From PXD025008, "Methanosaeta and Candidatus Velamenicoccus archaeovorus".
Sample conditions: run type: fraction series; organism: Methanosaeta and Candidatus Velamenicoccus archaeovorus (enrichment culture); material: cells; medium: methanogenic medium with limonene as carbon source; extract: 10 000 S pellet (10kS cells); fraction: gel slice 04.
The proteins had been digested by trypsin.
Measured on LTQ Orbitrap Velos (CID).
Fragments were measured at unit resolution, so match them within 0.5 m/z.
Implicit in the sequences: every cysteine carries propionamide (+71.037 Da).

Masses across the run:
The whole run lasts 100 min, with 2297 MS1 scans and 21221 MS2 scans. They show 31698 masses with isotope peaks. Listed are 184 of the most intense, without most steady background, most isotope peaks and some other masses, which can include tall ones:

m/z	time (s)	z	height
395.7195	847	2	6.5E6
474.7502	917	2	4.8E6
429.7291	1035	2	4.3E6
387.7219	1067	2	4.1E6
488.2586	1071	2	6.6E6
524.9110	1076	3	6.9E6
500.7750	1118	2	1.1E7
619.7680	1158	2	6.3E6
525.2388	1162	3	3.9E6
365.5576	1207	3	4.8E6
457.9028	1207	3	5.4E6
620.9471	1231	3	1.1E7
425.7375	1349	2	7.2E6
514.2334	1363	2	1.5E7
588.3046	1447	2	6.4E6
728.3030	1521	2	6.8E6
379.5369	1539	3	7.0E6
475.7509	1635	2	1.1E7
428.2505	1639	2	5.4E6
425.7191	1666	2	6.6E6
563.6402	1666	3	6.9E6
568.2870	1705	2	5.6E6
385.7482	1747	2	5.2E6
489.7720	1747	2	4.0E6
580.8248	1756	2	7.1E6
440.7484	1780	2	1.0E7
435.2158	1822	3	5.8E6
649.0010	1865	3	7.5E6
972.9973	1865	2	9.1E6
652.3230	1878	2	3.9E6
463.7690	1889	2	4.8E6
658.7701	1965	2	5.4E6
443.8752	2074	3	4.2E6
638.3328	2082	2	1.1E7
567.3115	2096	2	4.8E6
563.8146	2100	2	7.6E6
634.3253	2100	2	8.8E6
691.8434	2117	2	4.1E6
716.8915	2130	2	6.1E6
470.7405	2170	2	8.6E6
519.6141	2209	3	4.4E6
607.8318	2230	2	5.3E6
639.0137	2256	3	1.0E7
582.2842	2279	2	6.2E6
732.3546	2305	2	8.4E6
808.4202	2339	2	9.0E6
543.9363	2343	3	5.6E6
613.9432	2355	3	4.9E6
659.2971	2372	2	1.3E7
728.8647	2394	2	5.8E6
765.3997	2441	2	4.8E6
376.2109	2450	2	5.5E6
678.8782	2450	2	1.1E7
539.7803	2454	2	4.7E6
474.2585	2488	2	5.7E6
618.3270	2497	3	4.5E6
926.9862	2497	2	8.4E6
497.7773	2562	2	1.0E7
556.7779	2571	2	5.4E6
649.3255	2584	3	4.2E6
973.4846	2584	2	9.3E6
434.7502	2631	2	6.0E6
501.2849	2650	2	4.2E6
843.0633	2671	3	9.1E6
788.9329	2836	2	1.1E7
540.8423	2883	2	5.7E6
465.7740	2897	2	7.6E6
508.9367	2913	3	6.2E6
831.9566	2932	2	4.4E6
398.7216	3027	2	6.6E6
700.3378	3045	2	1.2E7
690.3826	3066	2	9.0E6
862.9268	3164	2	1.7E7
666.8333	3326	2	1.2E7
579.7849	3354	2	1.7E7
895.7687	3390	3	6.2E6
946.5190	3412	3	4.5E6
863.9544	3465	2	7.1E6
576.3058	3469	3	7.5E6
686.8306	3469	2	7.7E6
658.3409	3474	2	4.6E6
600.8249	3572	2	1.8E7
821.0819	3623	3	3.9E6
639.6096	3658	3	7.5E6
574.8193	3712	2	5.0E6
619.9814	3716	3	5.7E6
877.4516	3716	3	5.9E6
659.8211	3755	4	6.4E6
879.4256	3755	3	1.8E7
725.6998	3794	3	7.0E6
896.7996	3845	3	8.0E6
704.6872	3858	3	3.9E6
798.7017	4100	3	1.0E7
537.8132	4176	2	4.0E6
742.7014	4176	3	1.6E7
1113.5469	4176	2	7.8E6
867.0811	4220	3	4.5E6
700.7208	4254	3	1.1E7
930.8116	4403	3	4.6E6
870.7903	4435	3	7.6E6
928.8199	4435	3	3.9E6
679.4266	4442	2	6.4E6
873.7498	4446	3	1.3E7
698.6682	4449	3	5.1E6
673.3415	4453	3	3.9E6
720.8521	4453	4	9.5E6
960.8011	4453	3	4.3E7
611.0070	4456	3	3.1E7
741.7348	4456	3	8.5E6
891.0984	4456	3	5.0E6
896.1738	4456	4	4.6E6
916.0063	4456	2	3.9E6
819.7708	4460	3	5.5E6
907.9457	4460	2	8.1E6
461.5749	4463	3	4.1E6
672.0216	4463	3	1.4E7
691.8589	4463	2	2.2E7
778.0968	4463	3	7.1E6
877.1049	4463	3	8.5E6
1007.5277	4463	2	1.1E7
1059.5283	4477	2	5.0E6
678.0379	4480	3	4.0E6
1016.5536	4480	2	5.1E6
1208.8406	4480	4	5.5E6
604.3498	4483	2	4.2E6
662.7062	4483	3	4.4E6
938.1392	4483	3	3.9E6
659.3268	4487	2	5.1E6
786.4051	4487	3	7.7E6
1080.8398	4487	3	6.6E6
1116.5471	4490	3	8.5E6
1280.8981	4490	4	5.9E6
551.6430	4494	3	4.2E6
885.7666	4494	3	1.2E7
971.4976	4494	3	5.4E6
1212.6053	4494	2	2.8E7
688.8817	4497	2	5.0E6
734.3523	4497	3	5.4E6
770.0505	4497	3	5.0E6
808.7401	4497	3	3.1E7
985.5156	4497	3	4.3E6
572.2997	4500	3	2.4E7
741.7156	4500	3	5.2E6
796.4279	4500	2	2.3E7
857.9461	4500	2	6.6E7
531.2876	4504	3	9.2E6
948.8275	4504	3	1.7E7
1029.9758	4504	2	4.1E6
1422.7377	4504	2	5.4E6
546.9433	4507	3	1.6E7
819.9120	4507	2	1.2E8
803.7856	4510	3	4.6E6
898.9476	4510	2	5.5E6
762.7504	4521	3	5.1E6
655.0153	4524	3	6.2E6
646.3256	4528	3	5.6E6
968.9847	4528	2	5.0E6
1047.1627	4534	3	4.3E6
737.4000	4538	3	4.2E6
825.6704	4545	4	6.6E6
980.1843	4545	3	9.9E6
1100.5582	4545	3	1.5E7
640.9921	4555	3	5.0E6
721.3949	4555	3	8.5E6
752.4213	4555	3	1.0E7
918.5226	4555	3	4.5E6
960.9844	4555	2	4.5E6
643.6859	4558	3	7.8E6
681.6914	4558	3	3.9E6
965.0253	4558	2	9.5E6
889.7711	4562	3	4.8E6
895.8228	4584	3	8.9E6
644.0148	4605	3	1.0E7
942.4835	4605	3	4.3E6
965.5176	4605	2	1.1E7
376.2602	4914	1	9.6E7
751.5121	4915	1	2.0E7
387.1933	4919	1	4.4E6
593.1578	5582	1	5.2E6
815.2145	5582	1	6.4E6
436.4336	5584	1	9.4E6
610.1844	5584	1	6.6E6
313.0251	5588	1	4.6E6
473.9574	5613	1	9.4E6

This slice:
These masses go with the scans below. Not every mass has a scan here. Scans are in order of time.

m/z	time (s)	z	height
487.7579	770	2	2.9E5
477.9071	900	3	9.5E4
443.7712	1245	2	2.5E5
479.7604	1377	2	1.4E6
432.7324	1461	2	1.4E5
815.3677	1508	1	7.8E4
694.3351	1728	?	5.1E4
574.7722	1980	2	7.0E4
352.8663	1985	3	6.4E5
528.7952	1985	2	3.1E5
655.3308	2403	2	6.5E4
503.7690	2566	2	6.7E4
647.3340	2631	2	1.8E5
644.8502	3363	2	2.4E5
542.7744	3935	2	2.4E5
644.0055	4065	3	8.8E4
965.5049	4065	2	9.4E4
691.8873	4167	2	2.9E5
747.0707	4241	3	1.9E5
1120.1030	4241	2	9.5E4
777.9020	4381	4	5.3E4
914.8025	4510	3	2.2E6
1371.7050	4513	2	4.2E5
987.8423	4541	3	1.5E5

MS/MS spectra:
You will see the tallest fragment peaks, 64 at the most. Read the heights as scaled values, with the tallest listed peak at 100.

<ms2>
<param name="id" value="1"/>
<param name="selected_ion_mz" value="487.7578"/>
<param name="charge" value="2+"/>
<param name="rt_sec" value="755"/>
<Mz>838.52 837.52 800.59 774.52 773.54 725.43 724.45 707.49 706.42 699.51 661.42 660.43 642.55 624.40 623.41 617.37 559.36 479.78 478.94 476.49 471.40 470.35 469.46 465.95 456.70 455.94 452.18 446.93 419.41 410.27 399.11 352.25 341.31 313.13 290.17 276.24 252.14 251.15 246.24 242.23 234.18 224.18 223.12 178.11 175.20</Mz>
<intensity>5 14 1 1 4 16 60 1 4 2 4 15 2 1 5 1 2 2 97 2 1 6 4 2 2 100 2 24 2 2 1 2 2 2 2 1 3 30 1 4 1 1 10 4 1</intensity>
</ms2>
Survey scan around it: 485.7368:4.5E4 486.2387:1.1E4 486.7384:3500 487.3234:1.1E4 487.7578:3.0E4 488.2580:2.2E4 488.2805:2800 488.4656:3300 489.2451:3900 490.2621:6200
Ions assigned: 175.20 [y1 +R], 276.24 [y2 +T], 476.49 [y4 +SI], 623.41 [y5 +M[Oxidation]], 724.45 [y6 +T], 837.52 [y7 +L], 251.15 [b2 +HL], 706.42 [y6-18], 410.27 [y7-18^2], 223.12 [a2], 478.94 [prec-18^2], 624.40 [y5 13C], 725.43 [y6 13C], 838.52 [y7 13C]
Candidate peptides:
#1 HLTM[Oxidation]SITR (almost certain)

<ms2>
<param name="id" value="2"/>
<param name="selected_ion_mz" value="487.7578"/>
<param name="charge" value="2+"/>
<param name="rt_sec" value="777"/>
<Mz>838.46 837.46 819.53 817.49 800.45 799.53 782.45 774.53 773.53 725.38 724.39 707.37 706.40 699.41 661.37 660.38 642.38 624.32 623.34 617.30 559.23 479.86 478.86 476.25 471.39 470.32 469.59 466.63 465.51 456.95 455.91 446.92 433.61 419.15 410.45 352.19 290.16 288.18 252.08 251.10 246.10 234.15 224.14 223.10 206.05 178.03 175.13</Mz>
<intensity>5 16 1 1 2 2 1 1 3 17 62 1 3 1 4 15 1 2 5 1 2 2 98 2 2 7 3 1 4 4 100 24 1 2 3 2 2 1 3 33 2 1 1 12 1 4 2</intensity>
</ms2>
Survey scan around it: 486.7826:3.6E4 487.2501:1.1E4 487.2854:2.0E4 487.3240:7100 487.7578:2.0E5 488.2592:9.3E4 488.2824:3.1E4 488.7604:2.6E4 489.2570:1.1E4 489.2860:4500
The same precursor as scan 1 and at about the same time. Recurring here: that scan's b2, y1, y4, y5, y6 and y7.
Ions assigned: 175.13 [y1 +R], 476.25 [y4 +SIT], 623.34 [y5 +M[Oxidation]], 724.39 [y6 +T], 837.46 [y7 +L], 251.10 [b2 +HL], 352.19 [b3 +T], 706.40 [y6-18], 223.10 [a2], 478.86 [prec-18^2], 624.32 [y5 13C], 725.38 [y6 13C], 838.46 [y7 13C]
Candidate peptides:
#1 HLTM[Oxidation]SITR (almost certain)

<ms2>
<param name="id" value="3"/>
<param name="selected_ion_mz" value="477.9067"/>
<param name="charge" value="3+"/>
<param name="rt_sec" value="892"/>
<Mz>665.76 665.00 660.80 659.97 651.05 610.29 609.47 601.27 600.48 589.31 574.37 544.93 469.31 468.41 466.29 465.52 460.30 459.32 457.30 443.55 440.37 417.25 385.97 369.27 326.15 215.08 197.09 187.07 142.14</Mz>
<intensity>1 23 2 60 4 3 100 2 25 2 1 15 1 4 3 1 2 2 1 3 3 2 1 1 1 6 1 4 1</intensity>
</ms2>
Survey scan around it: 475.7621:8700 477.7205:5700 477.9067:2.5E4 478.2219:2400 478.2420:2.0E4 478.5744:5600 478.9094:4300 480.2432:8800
Ions assigned: 589.31 [y5], 544.93 [y10^2], 609.47 [y11^2 +E], 659.97 [y12^2 +T], 440.37 [y12^3], 215.08 [b2 +IT], 600.48 [y11-18^2], 651.05 [y12-18^2], 187.07 [a2]
Candidate peptides:
#1 ITEGKGQEGDIER (highly likely)

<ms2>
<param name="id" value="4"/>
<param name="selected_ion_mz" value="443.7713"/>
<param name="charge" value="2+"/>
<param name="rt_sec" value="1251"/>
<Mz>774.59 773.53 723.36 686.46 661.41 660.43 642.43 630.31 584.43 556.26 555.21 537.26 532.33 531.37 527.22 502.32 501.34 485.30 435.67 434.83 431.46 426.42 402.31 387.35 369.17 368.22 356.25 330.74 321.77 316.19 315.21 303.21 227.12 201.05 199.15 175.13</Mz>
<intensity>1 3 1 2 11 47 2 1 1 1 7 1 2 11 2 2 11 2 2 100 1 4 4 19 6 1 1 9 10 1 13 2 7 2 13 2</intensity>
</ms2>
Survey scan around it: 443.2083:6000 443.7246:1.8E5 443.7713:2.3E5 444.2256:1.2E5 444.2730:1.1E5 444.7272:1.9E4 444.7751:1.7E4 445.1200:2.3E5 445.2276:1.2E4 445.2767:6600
Ions assigned: 175.13 [y1 +R], 303.21 [y2 +K], 402.31 [y3 +V], 531.37 [y4 +E], 660.43 [y5 +E], 330.74 [y5^2], 773.53 [y6 +L], 387.35 [y6^2], 227.12 [b2 +LL], 485.30 [b4 +EE], 321.77 [y5-18^2], 199.15 [a2], 434.83 [prec-18^2], 532.33 [y4 13C], 661.41 [y5 13C], 774.59 [y6 13C]
Candidate peptides:
#1 LLEEVKR (highly likely)

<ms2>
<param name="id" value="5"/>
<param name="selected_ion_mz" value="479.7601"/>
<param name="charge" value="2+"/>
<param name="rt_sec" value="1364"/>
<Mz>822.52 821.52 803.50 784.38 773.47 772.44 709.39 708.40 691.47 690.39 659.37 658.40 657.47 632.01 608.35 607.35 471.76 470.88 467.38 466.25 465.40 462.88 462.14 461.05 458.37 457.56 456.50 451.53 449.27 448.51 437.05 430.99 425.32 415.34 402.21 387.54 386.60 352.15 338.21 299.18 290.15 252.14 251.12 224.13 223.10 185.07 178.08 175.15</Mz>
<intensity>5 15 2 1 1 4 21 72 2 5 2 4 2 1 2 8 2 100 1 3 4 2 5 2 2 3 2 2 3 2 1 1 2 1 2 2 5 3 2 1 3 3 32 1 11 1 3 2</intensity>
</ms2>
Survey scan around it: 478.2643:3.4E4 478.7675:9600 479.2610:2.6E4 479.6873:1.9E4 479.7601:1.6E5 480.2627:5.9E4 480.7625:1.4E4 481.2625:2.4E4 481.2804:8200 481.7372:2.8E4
Compared with scan 1, the neutral mass is about 16.00 Da lighter. Recurring here: that scan's b2. Moved by the same mass: scan 1's y5 to 607.35, y6 to 708.40, y7 to 821.52.
Ions assigned: 607.35 [y5], 708.40 [y6 +T], 821.52 [y7 +L], 251.12 [b2 +HL], 352.15 [b3 +T], 690.39 [y6-18], 465.40 [b4-18], 223.10 [a2], 470.88 [prec-18^2], 608.35 [y5 13C], 691.47 [y6-18 13C], 709.39 [y6 13C], 822.52 [y7 13C]
Candidate peptides:
#1 HLTMSITR (highly likely)

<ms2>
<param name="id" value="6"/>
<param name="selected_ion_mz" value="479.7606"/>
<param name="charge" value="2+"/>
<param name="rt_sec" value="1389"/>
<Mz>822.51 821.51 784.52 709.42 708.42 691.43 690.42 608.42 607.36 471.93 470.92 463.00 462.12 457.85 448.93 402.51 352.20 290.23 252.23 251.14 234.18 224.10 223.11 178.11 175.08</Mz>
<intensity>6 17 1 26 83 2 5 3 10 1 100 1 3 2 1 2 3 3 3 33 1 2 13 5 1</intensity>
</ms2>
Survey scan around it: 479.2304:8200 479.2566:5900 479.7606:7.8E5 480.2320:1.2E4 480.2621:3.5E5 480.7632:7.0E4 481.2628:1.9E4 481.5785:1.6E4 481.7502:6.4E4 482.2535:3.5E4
The same precursor as scan 5 and at about the same time. Recurring here: scan 5's b2, b3, y5, y6 and y7.
Ions assigned: 607.36 [y5], 708.42 [y6 +T], 821.51 [y7 +L], 251.14 [b2 +HL], 352.20 [b3 +T], 784.52 [b7], 690.42 [y6-18], 223.11 [a2], 470.92 [prec-18^2], 608.42 [y5 13C], 709.42 [y6 13C], 822.51 [y7 13C]
Candidate peptides:
#1 HLTMSITR (almost certain)

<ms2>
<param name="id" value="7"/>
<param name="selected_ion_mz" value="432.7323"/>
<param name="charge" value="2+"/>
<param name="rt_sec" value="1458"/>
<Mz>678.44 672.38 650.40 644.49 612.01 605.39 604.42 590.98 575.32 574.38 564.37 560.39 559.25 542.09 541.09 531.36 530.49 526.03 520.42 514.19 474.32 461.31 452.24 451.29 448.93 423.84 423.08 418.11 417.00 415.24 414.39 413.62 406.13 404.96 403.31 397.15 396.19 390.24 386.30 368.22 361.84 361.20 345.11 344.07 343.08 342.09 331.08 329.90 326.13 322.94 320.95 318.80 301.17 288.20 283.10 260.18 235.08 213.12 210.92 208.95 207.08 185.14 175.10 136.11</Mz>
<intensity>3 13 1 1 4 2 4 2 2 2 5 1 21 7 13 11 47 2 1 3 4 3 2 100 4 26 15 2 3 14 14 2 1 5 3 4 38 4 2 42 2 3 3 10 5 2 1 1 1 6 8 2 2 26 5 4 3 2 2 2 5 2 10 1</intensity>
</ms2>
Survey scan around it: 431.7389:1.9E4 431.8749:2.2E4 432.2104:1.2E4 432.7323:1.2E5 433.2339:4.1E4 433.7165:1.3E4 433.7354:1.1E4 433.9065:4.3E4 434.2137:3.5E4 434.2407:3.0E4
Ions assigned: 175.10 [y1 +R], 288.20 [y2 +I], 451.29 [y3 +Y], 564.37 [y4 +I], 678.44 [y5 +N], 368.22 [y6^2 +G], 283.10 [b3-18], 396.19 [b4-18], 559.25 [b5-18], 672.38 [b6-18], 423.84 [prec-18^2], 452.24 [y3 13C], 560.39 [b5-18 13C]
Candidate peptides:
#1 EGNIYIR (highly likely)

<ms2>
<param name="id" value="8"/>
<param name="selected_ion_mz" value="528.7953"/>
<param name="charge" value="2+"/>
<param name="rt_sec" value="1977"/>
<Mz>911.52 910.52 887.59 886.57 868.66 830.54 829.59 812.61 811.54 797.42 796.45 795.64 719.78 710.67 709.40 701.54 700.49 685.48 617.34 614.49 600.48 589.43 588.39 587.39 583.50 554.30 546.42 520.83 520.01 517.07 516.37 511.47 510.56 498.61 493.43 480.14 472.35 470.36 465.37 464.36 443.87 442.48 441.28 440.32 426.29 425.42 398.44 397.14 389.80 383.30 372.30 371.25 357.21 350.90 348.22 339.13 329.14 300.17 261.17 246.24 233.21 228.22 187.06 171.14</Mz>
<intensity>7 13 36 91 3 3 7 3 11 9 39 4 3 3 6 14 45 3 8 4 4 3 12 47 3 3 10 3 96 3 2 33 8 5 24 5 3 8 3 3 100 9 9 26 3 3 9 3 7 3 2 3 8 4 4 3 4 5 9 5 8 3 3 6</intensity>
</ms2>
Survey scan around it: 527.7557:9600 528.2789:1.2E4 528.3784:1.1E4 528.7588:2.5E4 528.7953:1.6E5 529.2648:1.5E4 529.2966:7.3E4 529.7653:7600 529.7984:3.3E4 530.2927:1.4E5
Ions assigned: 246.24 [y2 +VK], 383.30 [y3 +H], 440.32 [y4 +G], 587.39 [y5 +F], 700.49 [y6 +L], 829.59 [y7 +E], 886.57 [y8 +G], 443.87 [y8^2], 493.43 [y9^2 +V], 171.14 [b2 +AV], 357.21 [b4 +GE], 470.36 [b5 +L], 617.34 [b6 +F], 910.52 [b9 +GHV], 339.13 [b4-18], 329.14 [a4], 811.54 [b8 or y7-18], 520.01 [prec-18^2], 441.28 [y4 13C], 588.39 [y5 13C], 701.54 [y6 13C], 830.54 [y7 13C], 887.59 [y8 13C], 911.52 [b9 13C]
Candidate peptides:
#1 AVGELFGHVK (almost certain)

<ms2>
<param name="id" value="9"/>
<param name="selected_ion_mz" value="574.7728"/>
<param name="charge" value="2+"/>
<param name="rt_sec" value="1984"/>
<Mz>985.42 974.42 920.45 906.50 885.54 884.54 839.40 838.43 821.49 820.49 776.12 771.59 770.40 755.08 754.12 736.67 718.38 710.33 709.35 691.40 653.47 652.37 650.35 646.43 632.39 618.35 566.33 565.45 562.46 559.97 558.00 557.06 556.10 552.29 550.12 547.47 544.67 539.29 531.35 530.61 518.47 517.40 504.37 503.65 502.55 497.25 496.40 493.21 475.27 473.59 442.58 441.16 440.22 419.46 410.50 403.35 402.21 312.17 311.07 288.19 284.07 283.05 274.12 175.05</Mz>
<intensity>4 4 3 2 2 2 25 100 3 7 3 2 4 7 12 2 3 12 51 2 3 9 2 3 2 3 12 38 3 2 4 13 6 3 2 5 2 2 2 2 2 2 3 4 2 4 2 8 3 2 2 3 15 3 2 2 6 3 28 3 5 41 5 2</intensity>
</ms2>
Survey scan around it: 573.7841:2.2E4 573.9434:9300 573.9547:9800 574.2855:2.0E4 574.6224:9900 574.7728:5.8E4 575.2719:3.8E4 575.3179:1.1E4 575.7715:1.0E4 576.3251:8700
Ions assigned: 175.05 [y1 +R], 274.12 [y2 +V], 402.21 [y3 +Q], 565.45 [y4 +Y], 652.37 [y5 +S], 709.35 [y6 +G], 838.43 [y7 +E], 985.42 [y8 +F], 493.21 [y8^2], 311.07 [b2 +YF], 440.22 [b3 +E], 497.25 [b4 +G], 974.42 [b8], 691.40 [y6-18], 820.49 [y7-18], 283.05 [a2], 403.35 [y3 13C], 441.16 [b3 13C], 566.33 [y4 13C], 653.47 [y5 13C], 710.33 [y6 13C], 821.49 [y7-18 13C], 839.40 [y7 13C]
Candidate peptides:
#1 YFEGSYQVR (almost certain)

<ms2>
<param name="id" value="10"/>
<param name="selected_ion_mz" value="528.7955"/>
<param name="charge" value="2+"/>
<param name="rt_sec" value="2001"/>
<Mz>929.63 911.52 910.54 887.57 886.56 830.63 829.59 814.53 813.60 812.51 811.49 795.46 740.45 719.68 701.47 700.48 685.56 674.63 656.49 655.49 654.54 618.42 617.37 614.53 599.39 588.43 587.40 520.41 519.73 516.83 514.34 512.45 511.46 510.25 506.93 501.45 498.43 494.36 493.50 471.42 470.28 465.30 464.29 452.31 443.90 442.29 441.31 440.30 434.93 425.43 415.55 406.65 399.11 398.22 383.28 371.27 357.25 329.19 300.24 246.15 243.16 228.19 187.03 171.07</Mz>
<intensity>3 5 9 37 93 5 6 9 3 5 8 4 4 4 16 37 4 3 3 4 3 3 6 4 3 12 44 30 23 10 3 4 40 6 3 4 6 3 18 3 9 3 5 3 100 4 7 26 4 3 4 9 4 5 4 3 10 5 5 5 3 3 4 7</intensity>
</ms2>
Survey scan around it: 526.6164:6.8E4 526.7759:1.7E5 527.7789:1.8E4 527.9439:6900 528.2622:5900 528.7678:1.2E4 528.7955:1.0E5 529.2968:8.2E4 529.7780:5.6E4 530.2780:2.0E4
The same precursor as scan 8 and at about the same time. Recurring here: that scan's y3, y4, y5, y6, y7, y8, y8^2 and y9^2.
Ions assigned: 246.15 [y2 +VK], 383.28 [y3 +H], 440.30 [y4 +G], 587.40 [y5 +F], 700.48 [y6 +L], 829.59 [y7 +E], 886.56 [y8 +G], 443.90 [y8^2], 493.50 [y9^2 +V], 357.25 [b4], 470.28 [b5 +L], 617.37 [b6 +F], 811.49 [b8 +GH], 910.54 [b9 +V], 452.31 [b5-18], 599.39 [b6-18], 329.19 [a4], 519.73 [prec-18^2], 441.31 [y4 13C], 471.42 [b5 13C], 588.43 [y5 13C], 618.42 [b6 13C], 701.47 [y6 13C], 887.57 [y8 13C], 911.52 [b9 13C]
Candidate peptides:
#1 AVGELFGHVK (almost certain)

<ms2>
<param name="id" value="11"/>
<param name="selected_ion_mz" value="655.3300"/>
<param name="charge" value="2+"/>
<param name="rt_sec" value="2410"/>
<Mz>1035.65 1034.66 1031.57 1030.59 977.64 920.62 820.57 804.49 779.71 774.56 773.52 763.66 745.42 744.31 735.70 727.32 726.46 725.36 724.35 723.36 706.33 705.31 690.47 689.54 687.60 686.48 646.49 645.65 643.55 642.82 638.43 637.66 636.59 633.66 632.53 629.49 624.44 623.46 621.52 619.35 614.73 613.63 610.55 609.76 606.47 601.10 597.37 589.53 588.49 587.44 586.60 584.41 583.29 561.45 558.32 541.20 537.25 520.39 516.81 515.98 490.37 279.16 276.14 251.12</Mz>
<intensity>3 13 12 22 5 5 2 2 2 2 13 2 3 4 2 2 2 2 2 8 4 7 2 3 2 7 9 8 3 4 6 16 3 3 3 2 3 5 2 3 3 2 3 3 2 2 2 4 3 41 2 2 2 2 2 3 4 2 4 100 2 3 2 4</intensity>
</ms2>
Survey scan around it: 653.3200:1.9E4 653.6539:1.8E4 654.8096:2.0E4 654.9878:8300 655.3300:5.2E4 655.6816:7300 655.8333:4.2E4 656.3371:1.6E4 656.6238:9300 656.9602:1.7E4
Ions assigned: 490.37 [y4], 587.44 [y5 +P], 686.48 [y6 +V], 773.52 [y7 +S], 920.62 [y8 +F], 977.64 [y9 +G], 1034.66 [y10 +G], 276.14 [b2 +M[Oxidation]Q], 537.25 [b5 +GGF], 723.36 [b7 +SV], 820.57 [b8 +P], 520.39 [b5-17], 705.31 [b7-18], 646.49 [prec-18^2], 588.49 [y5 13C], 687.60 [y6 13C], 724.35 [b7 13C], 774.56 [y7 13C], 1035.65 [y10 13C]
Candidate peptides:
#1 M[Oxidation]QGGFSVPTTIR (almost certain)

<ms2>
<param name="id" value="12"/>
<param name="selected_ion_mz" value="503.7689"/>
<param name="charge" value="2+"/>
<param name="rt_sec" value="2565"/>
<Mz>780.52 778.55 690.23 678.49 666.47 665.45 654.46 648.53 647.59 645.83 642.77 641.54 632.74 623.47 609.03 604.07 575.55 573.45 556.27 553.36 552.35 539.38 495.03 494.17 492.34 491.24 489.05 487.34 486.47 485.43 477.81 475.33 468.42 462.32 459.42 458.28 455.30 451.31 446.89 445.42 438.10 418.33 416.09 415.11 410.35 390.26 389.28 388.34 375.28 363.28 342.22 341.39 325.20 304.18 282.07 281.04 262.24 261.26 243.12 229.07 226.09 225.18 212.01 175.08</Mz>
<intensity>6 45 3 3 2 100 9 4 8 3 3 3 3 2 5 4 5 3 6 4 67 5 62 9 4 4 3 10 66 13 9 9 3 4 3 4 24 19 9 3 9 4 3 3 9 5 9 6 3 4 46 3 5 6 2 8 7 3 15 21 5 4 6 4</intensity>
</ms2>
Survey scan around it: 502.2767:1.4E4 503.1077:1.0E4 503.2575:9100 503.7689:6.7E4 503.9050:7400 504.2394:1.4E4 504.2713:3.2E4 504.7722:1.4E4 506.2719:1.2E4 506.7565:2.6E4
Ions assigned: 175.08 [y1 +R], 304.18 [y2 +E], 451.31 [y3 +F], 552.35 [y4 +T], 665.45 [y5 +L], 778.55 [y6 +L], 446.89 [y7^2 +N], 229.07 [b2 +NN], 342.22 [b3 +L], 455.30 [b4 +L], 556.27 [b5 +T], 325.20 [b3-17], 539.38 [b5-17], 495.03 [prec-18^2], 553.36 [y4 13C], 666.47 [y5 13C]
Candidate peptides:
#1 NNLLTFER (almost certain)

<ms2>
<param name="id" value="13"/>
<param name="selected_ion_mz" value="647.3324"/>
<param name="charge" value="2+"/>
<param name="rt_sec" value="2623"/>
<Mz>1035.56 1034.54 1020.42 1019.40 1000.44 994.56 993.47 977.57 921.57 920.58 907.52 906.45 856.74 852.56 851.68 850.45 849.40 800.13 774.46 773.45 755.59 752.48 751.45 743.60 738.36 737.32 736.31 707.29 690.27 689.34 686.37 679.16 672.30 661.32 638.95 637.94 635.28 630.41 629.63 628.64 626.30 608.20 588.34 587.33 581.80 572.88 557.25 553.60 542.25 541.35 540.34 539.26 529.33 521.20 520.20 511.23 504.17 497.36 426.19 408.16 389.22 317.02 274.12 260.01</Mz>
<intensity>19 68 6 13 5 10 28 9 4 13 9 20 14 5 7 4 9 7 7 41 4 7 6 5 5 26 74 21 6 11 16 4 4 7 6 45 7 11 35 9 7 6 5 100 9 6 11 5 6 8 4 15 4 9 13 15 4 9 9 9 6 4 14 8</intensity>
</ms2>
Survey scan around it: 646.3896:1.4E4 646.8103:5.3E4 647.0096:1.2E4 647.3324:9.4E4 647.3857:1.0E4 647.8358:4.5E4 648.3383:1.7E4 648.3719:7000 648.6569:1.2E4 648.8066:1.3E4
Compared with scan 11, the neutral mass is about 16.00 Da lighter. The peaks in common include that scan's y5, y6, y7, y8, y9 and y10. Moved by the same mass: that scan's b2 to 260.01, b5 to 521.20, b7 to 707.29.
Ions assigned: 389.22 [y3 +TIR], 587.33 [y5 +PT], 686.37 [y6 +V], 773.45 [y7 +S], 920.58 [y8 +F], 977.57 [y9 +G], 1034.54 [y10 +G], 581.80 [y11^2 +Q], 260.01 [b2 +MQ], 317.02 [b3 +G], 521.20 [b5 +GF], 608.20 [b6 +S], 707.29 [b7 +V], 504.17 [b5-17], 689.34 [b7-18], 637.94 [prec-18^2], 588.34 [y5 13C], 774.46 [y7 13C], 921.57 [y8 13C], 1035.56 [y10 13C]
Candidate peptides:
#1 MQGGFSVPTTIR (almost certain)

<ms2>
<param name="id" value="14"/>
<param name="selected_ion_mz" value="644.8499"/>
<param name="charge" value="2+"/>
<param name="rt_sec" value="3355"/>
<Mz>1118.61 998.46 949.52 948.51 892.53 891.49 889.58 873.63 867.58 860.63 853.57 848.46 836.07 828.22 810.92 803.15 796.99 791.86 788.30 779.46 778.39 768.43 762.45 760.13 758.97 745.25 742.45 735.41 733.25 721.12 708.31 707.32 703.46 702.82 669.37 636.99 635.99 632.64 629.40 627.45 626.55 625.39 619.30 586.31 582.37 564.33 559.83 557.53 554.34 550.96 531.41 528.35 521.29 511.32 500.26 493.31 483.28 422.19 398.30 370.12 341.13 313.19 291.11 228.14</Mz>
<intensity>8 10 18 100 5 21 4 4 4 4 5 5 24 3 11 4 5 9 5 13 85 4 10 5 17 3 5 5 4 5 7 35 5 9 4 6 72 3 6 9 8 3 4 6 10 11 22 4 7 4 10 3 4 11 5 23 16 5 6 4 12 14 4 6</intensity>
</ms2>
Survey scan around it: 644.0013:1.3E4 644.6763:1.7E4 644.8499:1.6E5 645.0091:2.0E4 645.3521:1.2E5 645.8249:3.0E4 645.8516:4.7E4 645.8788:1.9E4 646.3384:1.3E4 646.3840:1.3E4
Ions assigned: 291.11 [y3 +GSK], 422.19 [y4 +M], 521.29 [y5 +V], 707.32 [y7 +AD], 778.39 [y8 +A], 891.49 [y9 +I], 948.51 [y10 +G], 531.41 [y11^2 +I], 1118.61 [y12 +G], 559.83 [y12^2], 228.14 [b3 +GIG], 341.13 [b4 +I], 398.30 [b5 +G], 511.32 [b6 +I], 582.37 [b7 +A], 768.43 [b9 +AD], 867.58 [b10 +V], 998.46 [b11 +M], 619.30 [y6-17], 493.31 [b6-18], 564.33 [b7-18], 313.19 [a4], 483.28 [a6], 554.34 [a7], 625.39 [a8], 635.99 [prec-18^2], 708.31 [y7 13C], 779.46 [y8 13C], 892.53 [y9 13C], 949.52 [y10 13C]
Candidate peptides:
#1 GIGIGIAADVMGSK (almost certain)

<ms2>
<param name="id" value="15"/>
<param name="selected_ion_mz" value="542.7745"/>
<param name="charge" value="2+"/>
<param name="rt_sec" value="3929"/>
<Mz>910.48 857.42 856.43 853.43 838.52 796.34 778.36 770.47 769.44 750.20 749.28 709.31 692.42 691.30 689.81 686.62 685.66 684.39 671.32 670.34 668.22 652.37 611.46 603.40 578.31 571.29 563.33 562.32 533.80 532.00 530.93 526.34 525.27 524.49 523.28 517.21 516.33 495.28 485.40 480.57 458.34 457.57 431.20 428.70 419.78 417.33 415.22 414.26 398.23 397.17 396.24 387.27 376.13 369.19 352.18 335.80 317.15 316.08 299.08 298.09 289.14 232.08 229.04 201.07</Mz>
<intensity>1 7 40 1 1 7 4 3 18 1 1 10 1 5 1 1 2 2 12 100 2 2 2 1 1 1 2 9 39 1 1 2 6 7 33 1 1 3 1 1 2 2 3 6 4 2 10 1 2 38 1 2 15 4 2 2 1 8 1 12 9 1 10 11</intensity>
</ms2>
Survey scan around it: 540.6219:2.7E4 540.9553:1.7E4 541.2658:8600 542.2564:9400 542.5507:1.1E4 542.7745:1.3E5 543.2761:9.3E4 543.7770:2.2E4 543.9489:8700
Ions assigned: 289.14 [y3 +GGR], 376.13 [y4 +S], 523.28 [y5 +F], 670.34 [y6 +F], 335.80 [y6^2], 769.44 [y7 +V], 856.43 [y8 +S], 428.70 [y8^2], 229.04 [b2 +DL], 316.08 [b3 +S], 415.22 [b4 +V], 562.32 [b5 +F], 709.31 [b6 +F], 796.34 [b7 +S], 652.37 [y6-18], 419.78 [y8-18^2], 298.09 [b3-18], 397.17 [b4-18], 691.30 [b6-18], 778.36 [b7-18], 201.07 [a2], 533.80 [prec-18^2], 398.23 [b4-18 13C], 563.33 [b5 13C], 671.32 [y6 13C], 692.42 [b6-18 13C], 770.47 [y7 13C], 857.42 [y8 13C]
Candidate peptides:
#1 DLSVFFSGGR (almost certain)

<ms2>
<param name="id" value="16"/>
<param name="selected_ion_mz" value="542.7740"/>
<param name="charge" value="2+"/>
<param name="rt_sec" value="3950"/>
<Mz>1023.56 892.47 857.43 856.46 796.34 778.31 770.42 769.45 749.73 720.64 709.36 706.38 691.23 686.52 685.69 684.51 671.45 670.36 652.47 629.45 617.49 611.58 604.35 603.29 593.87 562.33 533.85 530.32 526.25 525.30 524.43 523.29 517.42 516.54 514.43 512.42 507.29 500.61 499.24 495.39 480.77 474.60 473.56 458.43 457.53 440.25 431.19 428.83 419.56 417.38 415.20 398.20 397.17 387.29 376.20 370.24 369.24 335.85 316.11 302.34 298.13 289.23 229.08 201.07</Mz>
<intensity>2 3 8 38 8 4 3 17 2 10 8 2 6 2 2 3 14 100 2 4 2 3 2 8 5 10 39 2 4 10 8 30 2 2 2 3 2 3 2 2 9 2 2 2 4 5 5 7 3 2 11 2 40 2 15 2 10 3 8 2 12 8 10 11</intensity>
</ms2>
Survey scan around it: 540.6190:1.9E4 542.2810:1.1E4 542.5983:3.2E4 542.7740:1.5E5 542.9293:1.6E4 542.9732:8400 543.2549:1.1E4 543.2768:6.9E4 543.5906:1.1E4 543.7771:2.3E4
Same precursor as scan 15 and at about the same time. Recurring here: that scan's y3, y4, y5, y6, y6^2, y7, y8 and y8^2.
Ions assigned: 289.23 [y3 +GGR], 376.20 [y4 +S], 523.29 [y5 +F], 670.36 [y6 +F], 335.85 [y6^2], 769.45 [y7 +V], 856.46 [y8 +S], 428.83 [y8^2], 229.08 [b2 +DL], 316.11 [b3 +S], 415.20 [b4 +V], 562.33 [b5 +F], 709.36 [b6 +F], 796.34 [b7 +S], 652.47 [y6-18], 298.13 [b3-18], 397.17 [b4-18], 778.31 [b7-18], 892.47 [b9-18], 201.07 [a2], 533.85 [prec-18^2], 524.43 [y5 13C], 671.45 [y6 13C], 770.42 [y7 13C], 857.43 [y8 13C]
Candidate peptides:
#1 DLSVFFSGGR (almost certain)

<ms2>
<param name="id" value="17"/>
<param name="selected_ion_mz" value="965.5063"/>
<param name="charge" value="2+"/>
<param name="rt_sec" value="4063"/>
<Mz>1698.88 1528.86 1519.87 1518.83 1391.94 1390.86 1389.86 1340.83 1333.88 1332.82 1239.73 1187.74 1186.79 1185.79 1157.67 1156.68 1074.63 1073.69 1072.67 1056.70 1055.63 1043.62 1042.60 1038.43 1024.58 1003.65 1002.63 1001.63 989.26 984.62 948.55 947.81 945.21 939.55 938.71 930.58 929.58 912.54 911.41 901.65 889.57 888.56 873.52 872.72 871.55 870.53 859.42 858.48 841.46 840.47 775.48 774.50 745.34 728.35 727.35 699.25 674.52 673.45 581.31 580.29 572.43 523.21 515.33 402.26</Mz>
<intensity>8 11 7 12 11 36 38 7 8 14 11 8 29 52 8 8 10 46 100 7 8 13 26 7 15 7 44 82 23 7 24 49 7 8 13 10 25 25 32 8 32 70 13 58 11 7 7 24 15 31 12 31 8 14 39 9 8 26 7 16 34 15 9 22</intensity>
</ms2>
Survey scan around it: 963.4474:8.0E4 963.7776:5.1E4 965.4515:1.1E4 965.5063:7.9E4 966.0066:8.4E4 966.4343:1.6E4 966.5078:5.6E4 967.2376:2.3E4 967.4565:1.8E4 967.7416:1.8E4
Ions assigned: 402.26 [y4], 515.33 [y5 +L], 572.43 [y6 +G], 673.45 [y7 +T], 774.50 [y8 +T], 888.56 [y9 +N], 1001.63 [y10 +L], 1072.67 [y11 +A], 1185.79 [y12 +L], 1332.82 [y13 +F], 1389.86 [y14 +G], 1518.83 [y15 +E], 872.72 [y17^2 +PQ], 745.34 [b7], 858.48 [b8 +L], 929.58 [b9 +A], 1042.60 [b10 +L], 1156.68 [b11 +N], 1528.86 [b15], 1698.88 [b17 +GL], 870.53 [y9-18], 871.55 [y9-17], 984.62 [y10-17], 1055.63 [y11-17], 523.21 [b5-18], 580.29 [b6-18], 727.35 [b7-18], 840.47 [b8-18], 911.41 [b9-18], 1024.58 [b10-18], 1239.73 [b12-18], 1340.83 [b13-18], 674.52 [y7 13C], 775.48 [y8 13C], 859.42 [b8 13C], 889.57 [y9 13C], 930.58 [b9 13C], 1002.63 [y10 13C], 1043.62 [b10 13C], 1073.69 [y11 13C], 1186.79 [y12 13C], 1333.88 [y13 13C], 1390.86 [y14 13C], 1519.87 [y15 13C]
Candidate peptides:
#1 EGPQEGFLALNTTGLGLGR (almost certain)

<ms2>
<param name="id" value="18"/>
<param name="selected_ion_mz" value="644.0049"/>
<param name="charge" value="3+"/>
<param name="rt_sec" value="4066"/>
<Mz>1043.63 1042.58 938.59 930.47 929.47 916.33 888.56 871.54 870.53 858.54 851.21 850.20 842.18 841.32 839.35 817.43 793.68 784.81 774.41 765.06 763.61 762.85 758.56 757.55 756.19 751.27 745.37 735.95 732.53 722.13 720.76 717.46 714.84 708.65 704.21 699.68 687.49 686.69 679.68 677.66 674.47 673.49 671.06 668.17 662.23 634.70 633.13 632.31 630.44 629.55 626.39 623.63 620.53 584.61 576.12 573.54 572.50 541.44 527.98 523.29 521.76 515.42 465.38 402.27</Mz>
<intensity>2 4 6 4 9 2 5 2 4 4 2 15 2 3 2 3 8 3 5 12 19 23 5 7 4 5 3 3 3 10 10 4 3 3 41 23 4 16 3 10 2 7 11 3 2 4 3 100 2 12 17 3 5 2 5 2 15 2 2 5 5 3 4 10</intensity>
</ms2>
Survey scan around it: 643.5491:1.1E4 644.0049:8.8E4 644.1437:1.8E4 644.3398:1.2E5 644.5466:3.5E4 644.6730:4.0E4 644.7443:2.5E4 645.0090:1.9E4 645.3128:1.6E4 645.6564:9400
The same neutral mass as scan 17, at another charge and at about the same time. The peaks in common include scan 17's b9, b10, y4, y5, y6, y7, y8 and y9.
Ions assigned: 402.27 [y4], 515.42 [y5 +L], 572.50 [y6 +G], 673.49 [y7 +T], 774.41 [y8 +T], 888.56 [y9 +N], 745.37 [b7], 858.54 [b8 +L], 929.47 [b9 +A], 1042.58 [b10 +L], 629.55 [b12^2 +NT], 765.06 [b15^2 +TGL], 793.68 [b16^2 +G], 850.20 [b17^2 +L], 686.69 [y14-18^2], 523.29 [b5-18], 671.06 [b13-18^2], 699.68 [b14-18^2], 573.54 [y6 13C], 674.47 [y7 13C], 930.47 [b9 13C], 1043.63 [b10 13C]
Candidate peptides:
#1 EGPQEGFLALNTTGLGLGR (almost certain)

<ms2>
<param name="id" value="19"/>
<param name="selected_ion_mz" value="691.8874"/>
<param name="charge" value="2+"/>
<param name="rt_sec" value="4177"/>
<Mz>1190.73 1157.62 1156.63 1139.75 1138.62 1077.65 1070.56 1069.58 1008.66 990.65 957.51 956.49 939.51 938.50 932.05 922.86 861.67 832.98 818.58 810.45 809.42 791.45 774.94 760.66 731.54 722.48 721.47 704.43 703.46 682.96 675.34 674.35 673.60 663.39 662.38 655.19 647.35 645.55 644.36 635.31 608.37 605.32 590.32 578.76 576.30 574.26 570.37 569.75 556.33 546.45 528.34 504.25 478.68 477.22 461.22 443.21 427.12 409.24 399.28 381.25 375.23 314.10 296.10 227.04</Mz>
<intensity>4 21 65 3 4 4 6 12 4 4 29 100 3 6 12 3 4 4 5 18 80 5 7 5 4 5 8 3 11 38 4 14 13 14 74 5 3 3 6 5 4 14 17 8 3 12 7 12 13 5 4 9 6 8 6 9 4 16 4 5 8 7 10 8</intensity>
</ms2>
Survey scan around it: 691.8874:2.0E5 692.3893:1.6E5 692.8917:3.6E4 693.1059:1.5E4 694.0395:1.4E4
Ions assigned: 375.23 [y3 +SIR], 504.25 [y4 +E], 605.32 [y5 +T], 662.38 [y6 +G], 809.42 [y7 +F], 956.49 [y8 +F], 1069.58 [y9 +I], 1156.63 [y10 +S], 578.76 [y10^2], 635.31 [y11^2 +L], 227.04 [b2 +IL], 314.10 [b3 +S], 574.26 [b5 +IF], 721.47 [b6 +F], 1008.66 [b9 +GTE], 644.36 [y6-18], 791.45 [y7-18], 938.50 [y8-18], 1138.62 [y10-18], 296.10 [b3-18], 409.24 [b4-18], 556.33 [b5-18], 703.46 [b6-18], 990.65 [b9-18], 1077.65 [b10-18], 1190.73 [b11-18], 399.28 [a4], 546.45 [a5], 682.96 [prec-18^2], 663.39 [y6 13C], 704.43 [b6-18 13C], 722.48 [b6 13C], 810.45 [y7 13C], 957.51 [y8 13C], 1070.56 [y9 13C], 1139.75 [y10-18 13C], 1157.62 [y10 13C]
Candidate peptides:
#1 ILSIFFGTESIR (almost certain)

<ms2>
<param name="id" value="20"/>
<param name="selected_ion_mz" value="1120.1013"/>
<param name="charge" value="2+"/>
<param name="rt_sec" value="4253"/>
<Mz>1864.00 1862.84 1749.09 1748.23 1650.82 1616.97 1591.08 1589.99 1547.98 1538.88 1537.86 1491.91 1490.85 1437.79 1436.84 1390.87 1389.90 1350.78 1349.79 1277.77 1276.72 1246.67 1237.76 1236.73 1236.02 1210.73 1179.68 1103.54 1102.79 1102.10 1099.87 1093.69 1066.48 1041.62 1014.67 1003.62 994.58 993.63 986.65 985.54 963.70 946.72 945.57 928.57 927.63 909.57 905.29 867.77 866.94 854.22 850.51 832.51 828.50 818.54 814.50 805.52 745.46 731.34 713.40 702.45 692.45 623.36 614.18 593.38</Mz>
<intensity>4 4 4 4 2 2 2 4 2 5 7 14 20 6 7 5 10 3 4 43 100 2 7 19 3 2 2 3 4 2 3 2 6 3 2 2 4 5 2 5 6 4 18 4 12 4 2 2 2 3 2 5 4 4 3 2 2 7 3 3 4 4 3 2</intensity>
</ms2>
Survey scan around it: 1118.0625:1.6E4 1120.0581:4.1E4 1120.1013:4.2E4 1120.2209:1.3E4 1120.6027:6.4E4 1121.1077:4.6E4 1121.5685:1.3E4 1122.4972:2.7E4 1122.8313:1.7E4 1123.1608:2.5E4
Ions assigned: 593.38 [y5], 692.45 [y6 +V], 805.52 [y7 +I], 993.63 [y9 +ST], 1179.68 [y11 +SV], 1276.72 [y12 +P], 1389.90 [y13 +L], 1490.85 [y14 +T], 1589.99 [y15 +V], 850.51 [b9], 963.70 [b10 +L], 1246.67 [b13 +PSV], 1547.98 [b16 +STI], 832.51 [b9-18], 945.57 [b10-18], 946.72 [b10-18 13C], 994.58 [y9 13C], 1277.77 [y12 13C], 1390.87 [y13 13C], 1491.91 [y14 13C], 1591.08 [y15 13C]
Candidate peptides:
#1 SFSGIGTVTLPSVSTIVYTGPR (highly likely)

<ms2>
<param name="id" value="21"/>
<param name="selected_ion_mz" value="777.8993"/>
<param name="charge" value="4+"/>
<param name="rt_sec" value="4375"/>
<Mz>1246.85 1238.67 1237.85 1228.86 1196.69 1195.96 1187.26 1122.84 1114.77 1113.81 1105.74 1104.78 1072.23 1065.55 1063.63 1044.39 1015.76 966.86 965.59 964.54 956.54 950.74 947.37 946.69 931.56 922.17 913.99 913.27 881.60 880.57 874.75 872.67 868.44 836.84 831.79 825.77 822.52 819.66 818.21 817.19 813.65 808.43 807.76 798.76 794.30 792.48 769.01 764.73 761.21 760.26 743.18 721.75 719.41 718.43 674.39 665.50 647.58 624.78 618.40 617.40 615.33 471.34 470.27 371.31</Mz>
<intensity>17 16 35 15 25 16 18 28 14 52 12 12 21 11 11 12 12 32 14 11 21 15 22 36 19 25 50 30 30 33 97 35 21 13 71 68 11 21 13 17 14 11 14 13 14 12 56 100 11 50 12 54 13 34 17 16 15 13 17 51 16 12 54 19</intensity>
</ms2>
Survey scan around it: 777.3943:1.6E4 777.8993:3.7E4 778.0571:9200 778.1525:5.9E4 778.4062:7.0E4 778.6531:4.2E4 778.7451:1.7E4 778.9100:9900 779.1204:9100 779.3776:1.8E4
Ions assigned: 371.31 [y3 +VPR], 617.40 [y5 +FV], 718.43 [y6 +T], 817.19 [y15^2], 674.39 [b12^2], 1072.23 [b20^2], 1122.84 [b21^2 +T], 1246.85 [b23^2 +FT], 831.79 [b23^3], 946.69 [b26^3 +FVV], 1113.81 [b21-18^2], 1187.26 [b22-18^2], 1237.85 [b23-18^2], 470.27 [y4 or b4], 880.57 [y24^3 or b24^3], 618.40 [y5 13C], 719.41 [y6 13C]
Candidate peptides:
#1 EIINLHGGDIWVESQIGHGSTFTFVVPR (highly likely)

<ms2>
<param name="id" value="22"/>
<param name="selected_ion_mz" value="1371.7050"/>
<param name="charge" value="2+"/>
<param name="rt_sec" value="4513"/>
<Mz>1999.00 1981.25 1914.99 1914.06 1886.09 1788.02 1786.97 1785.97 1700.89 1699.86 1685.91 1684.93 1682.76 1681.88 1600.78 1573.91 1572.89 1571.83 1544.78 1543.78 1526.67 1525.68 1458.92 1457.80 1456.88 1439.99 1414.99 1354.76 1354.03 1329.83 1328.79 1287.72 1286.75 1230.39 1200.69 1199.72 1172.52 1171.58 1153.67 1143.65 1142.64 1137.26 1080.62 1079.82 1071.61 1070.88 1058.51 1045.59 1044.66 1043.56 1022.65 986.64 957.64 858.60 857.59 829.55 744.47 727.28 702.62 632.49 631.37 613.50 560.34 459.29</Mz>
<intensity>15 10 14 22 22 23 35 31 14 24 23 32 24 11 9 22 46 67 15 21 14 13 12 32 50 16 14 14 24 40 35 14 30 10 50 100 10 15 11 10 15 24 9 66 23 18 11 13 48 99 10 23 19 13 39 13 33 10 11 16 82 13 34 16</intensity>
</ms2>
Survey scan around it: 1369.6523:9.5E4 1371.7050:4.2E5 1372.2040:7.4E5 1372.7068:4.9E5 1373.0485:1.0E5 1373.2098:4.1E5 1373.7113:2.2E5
Ions assigned: 459.29 [y4], 560.34 [y5 +T], 631.37 [y6 +A], 744.47 [y7 +I], 857.59 [y8 +L], 986.64 [y9 +E], 1043.56 [y10 +G], 1142.64 [y11 +V], 1199.72 [y12 +G], 1328.79 [y13 +E], 1456.88 [y14 +Q], 1571.83 [y15 +D], 1684.93 [y16 +I], 1785.97 [y17 +T], 1914.06 [y18 +Q], 1079.82 [y20^2 +PF], 1137.26 [y21^2 +D], 1230.39 [y23^2 +AD], 829.55 [b8], 1058.51 [b10 +QT], 1171.58 [b11 +I], 1286.75 [b12 +D], 1543.78 [b14 +QE], 1600.78 [b15 +G], 1699.86 [b16 +V], 1999.00 [b19 +GEL], 1153.67 [b11-18], 1525.68 [b14-18], 1526.67 [b14-17], 1681.88 [b16-18], 1682.76 [b16-17], 957.64 [b9 or y18^2], 632.49 [y6 13C], 858.60 [y8 13C], 1044.66 [y10 13C], 1172.52 [b11 13C], 1200.69 [y12 13C], 1287.72 [b12 13C], 1457.80 [y14 13C], 1544.78 [b14 13C], 1572.89 [y15 13C], 1685.91 [y16 13C], 1700.89 [b16 13C], 1786.97 [y17 13C], 1914.99 [y18 13C]
Candidate peptides:
#1 GILADDPFQTIDQEGVGELIATGINR (almost certain)

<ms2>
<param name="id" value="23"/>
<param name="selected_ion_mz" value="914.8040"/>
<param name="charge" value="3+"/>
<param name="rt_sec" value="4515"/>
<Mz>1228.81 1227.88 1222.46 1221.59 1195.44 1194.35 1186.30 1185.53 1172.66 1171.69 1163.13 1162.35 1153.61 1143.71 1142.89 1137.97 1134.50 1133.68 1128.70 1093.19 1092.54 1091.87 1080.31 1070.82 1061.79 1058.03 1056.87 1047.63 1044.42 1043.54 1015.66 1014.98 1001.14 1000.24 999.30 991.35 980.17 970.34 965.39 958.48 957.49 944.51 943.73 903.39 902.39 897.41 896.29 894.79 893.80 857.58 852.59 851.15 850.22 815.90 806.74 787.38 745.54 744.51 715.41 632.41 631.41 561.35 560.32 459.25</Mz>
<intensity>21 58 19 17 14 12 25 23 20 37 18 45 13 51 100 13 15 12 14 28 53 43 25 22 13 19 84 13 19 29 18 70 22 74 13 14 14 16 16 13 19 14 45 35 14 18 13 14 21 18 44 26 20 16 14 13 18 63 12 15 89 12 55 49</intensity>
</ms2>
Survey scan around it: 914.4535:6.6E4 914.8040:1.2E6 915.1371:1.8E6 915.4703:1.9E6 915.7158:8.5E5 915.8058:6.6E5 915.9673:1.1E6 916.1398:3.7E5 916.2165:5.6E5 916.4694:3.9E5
Same neutral mass as scan 22, in a different charge state and at about the same time. Recurring here: that scan's b11, y4, y5, y6, y7, y8 and y10.
Ions assigned: 459.25 [y4], 560.32 [y5 +T], 631.41 [y6 +A], 744.51 [y7 +I], 857.58 [y8 +L], 1043.54 [y10 +GE], 893.80 [y17^2], 957.49 [b9], 1171.69 [b11 +TI], 943.73 [b18^2], 1000.24 [b19^2 +L], 1056.87 [b20^2 +I], 1092.54 [b21^2 +A], 1227.88 [b24^2 +TGI], 1153.61 [b11-18], 1047.63 [b20-18^2], 1133.68 [b22-18^2], 1162.35 [b23-18^2], 1142.89 [b22^2 or y11], 561.35 [y5 13C], 632.41 [y6 13C], 745.54 [y7 13C], 958.48 [b9 13C], 1044.42 [y10 13C], 1172.66 [b11 13C]
Candidate peptides:
#1 GILADDPFQTIDQEGVGELIATGINR (highly likely)

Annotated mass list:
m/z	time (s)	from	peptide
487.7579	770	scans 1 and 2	HLTM[Oxidation]SITR
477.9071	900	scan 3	ITEGKGQEGDIER
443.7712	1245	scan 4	LLEEVKR
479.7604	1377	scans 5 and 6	HLTMSITR
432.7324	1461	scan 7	EGNIYIR
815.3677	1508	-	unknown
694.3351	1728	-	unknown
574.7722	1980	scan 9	YFEGSYQVR
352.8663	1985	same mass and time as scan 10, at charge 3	AVGELFGHVK
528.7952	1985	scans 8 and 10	AVGELFGHVK
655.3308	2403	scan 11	M[Oxidation]QGGFSVPTTIR
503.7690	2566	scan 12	NNLLTFER
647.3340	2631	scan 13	MQGGFSVPTTIR
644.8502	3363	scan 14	GIGIGIAADVMGSK
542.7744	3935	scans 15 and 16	DLSVFFSGGR
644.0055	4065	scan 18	EGPQEGFLALNTTGLGLGR
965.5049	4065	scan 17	EGPQEGFLALNTTGLGLGR
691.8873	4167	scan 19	ILSIFFGTESIR
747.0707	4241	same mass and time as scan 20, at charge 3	SFSGIGTVTLPSVSTIVYTGPR
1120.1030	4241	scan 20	SFSGIGTVTLPSVSTIVYTGPR
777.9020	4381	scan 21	EIINLHGGDIWVESQIGHGSTFTFVVPR
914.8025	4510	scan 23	GILADDPFQTIDQEGVGELIATGINR
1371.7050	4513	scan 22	GILADDPFQTIDQEGVGELIATGINR
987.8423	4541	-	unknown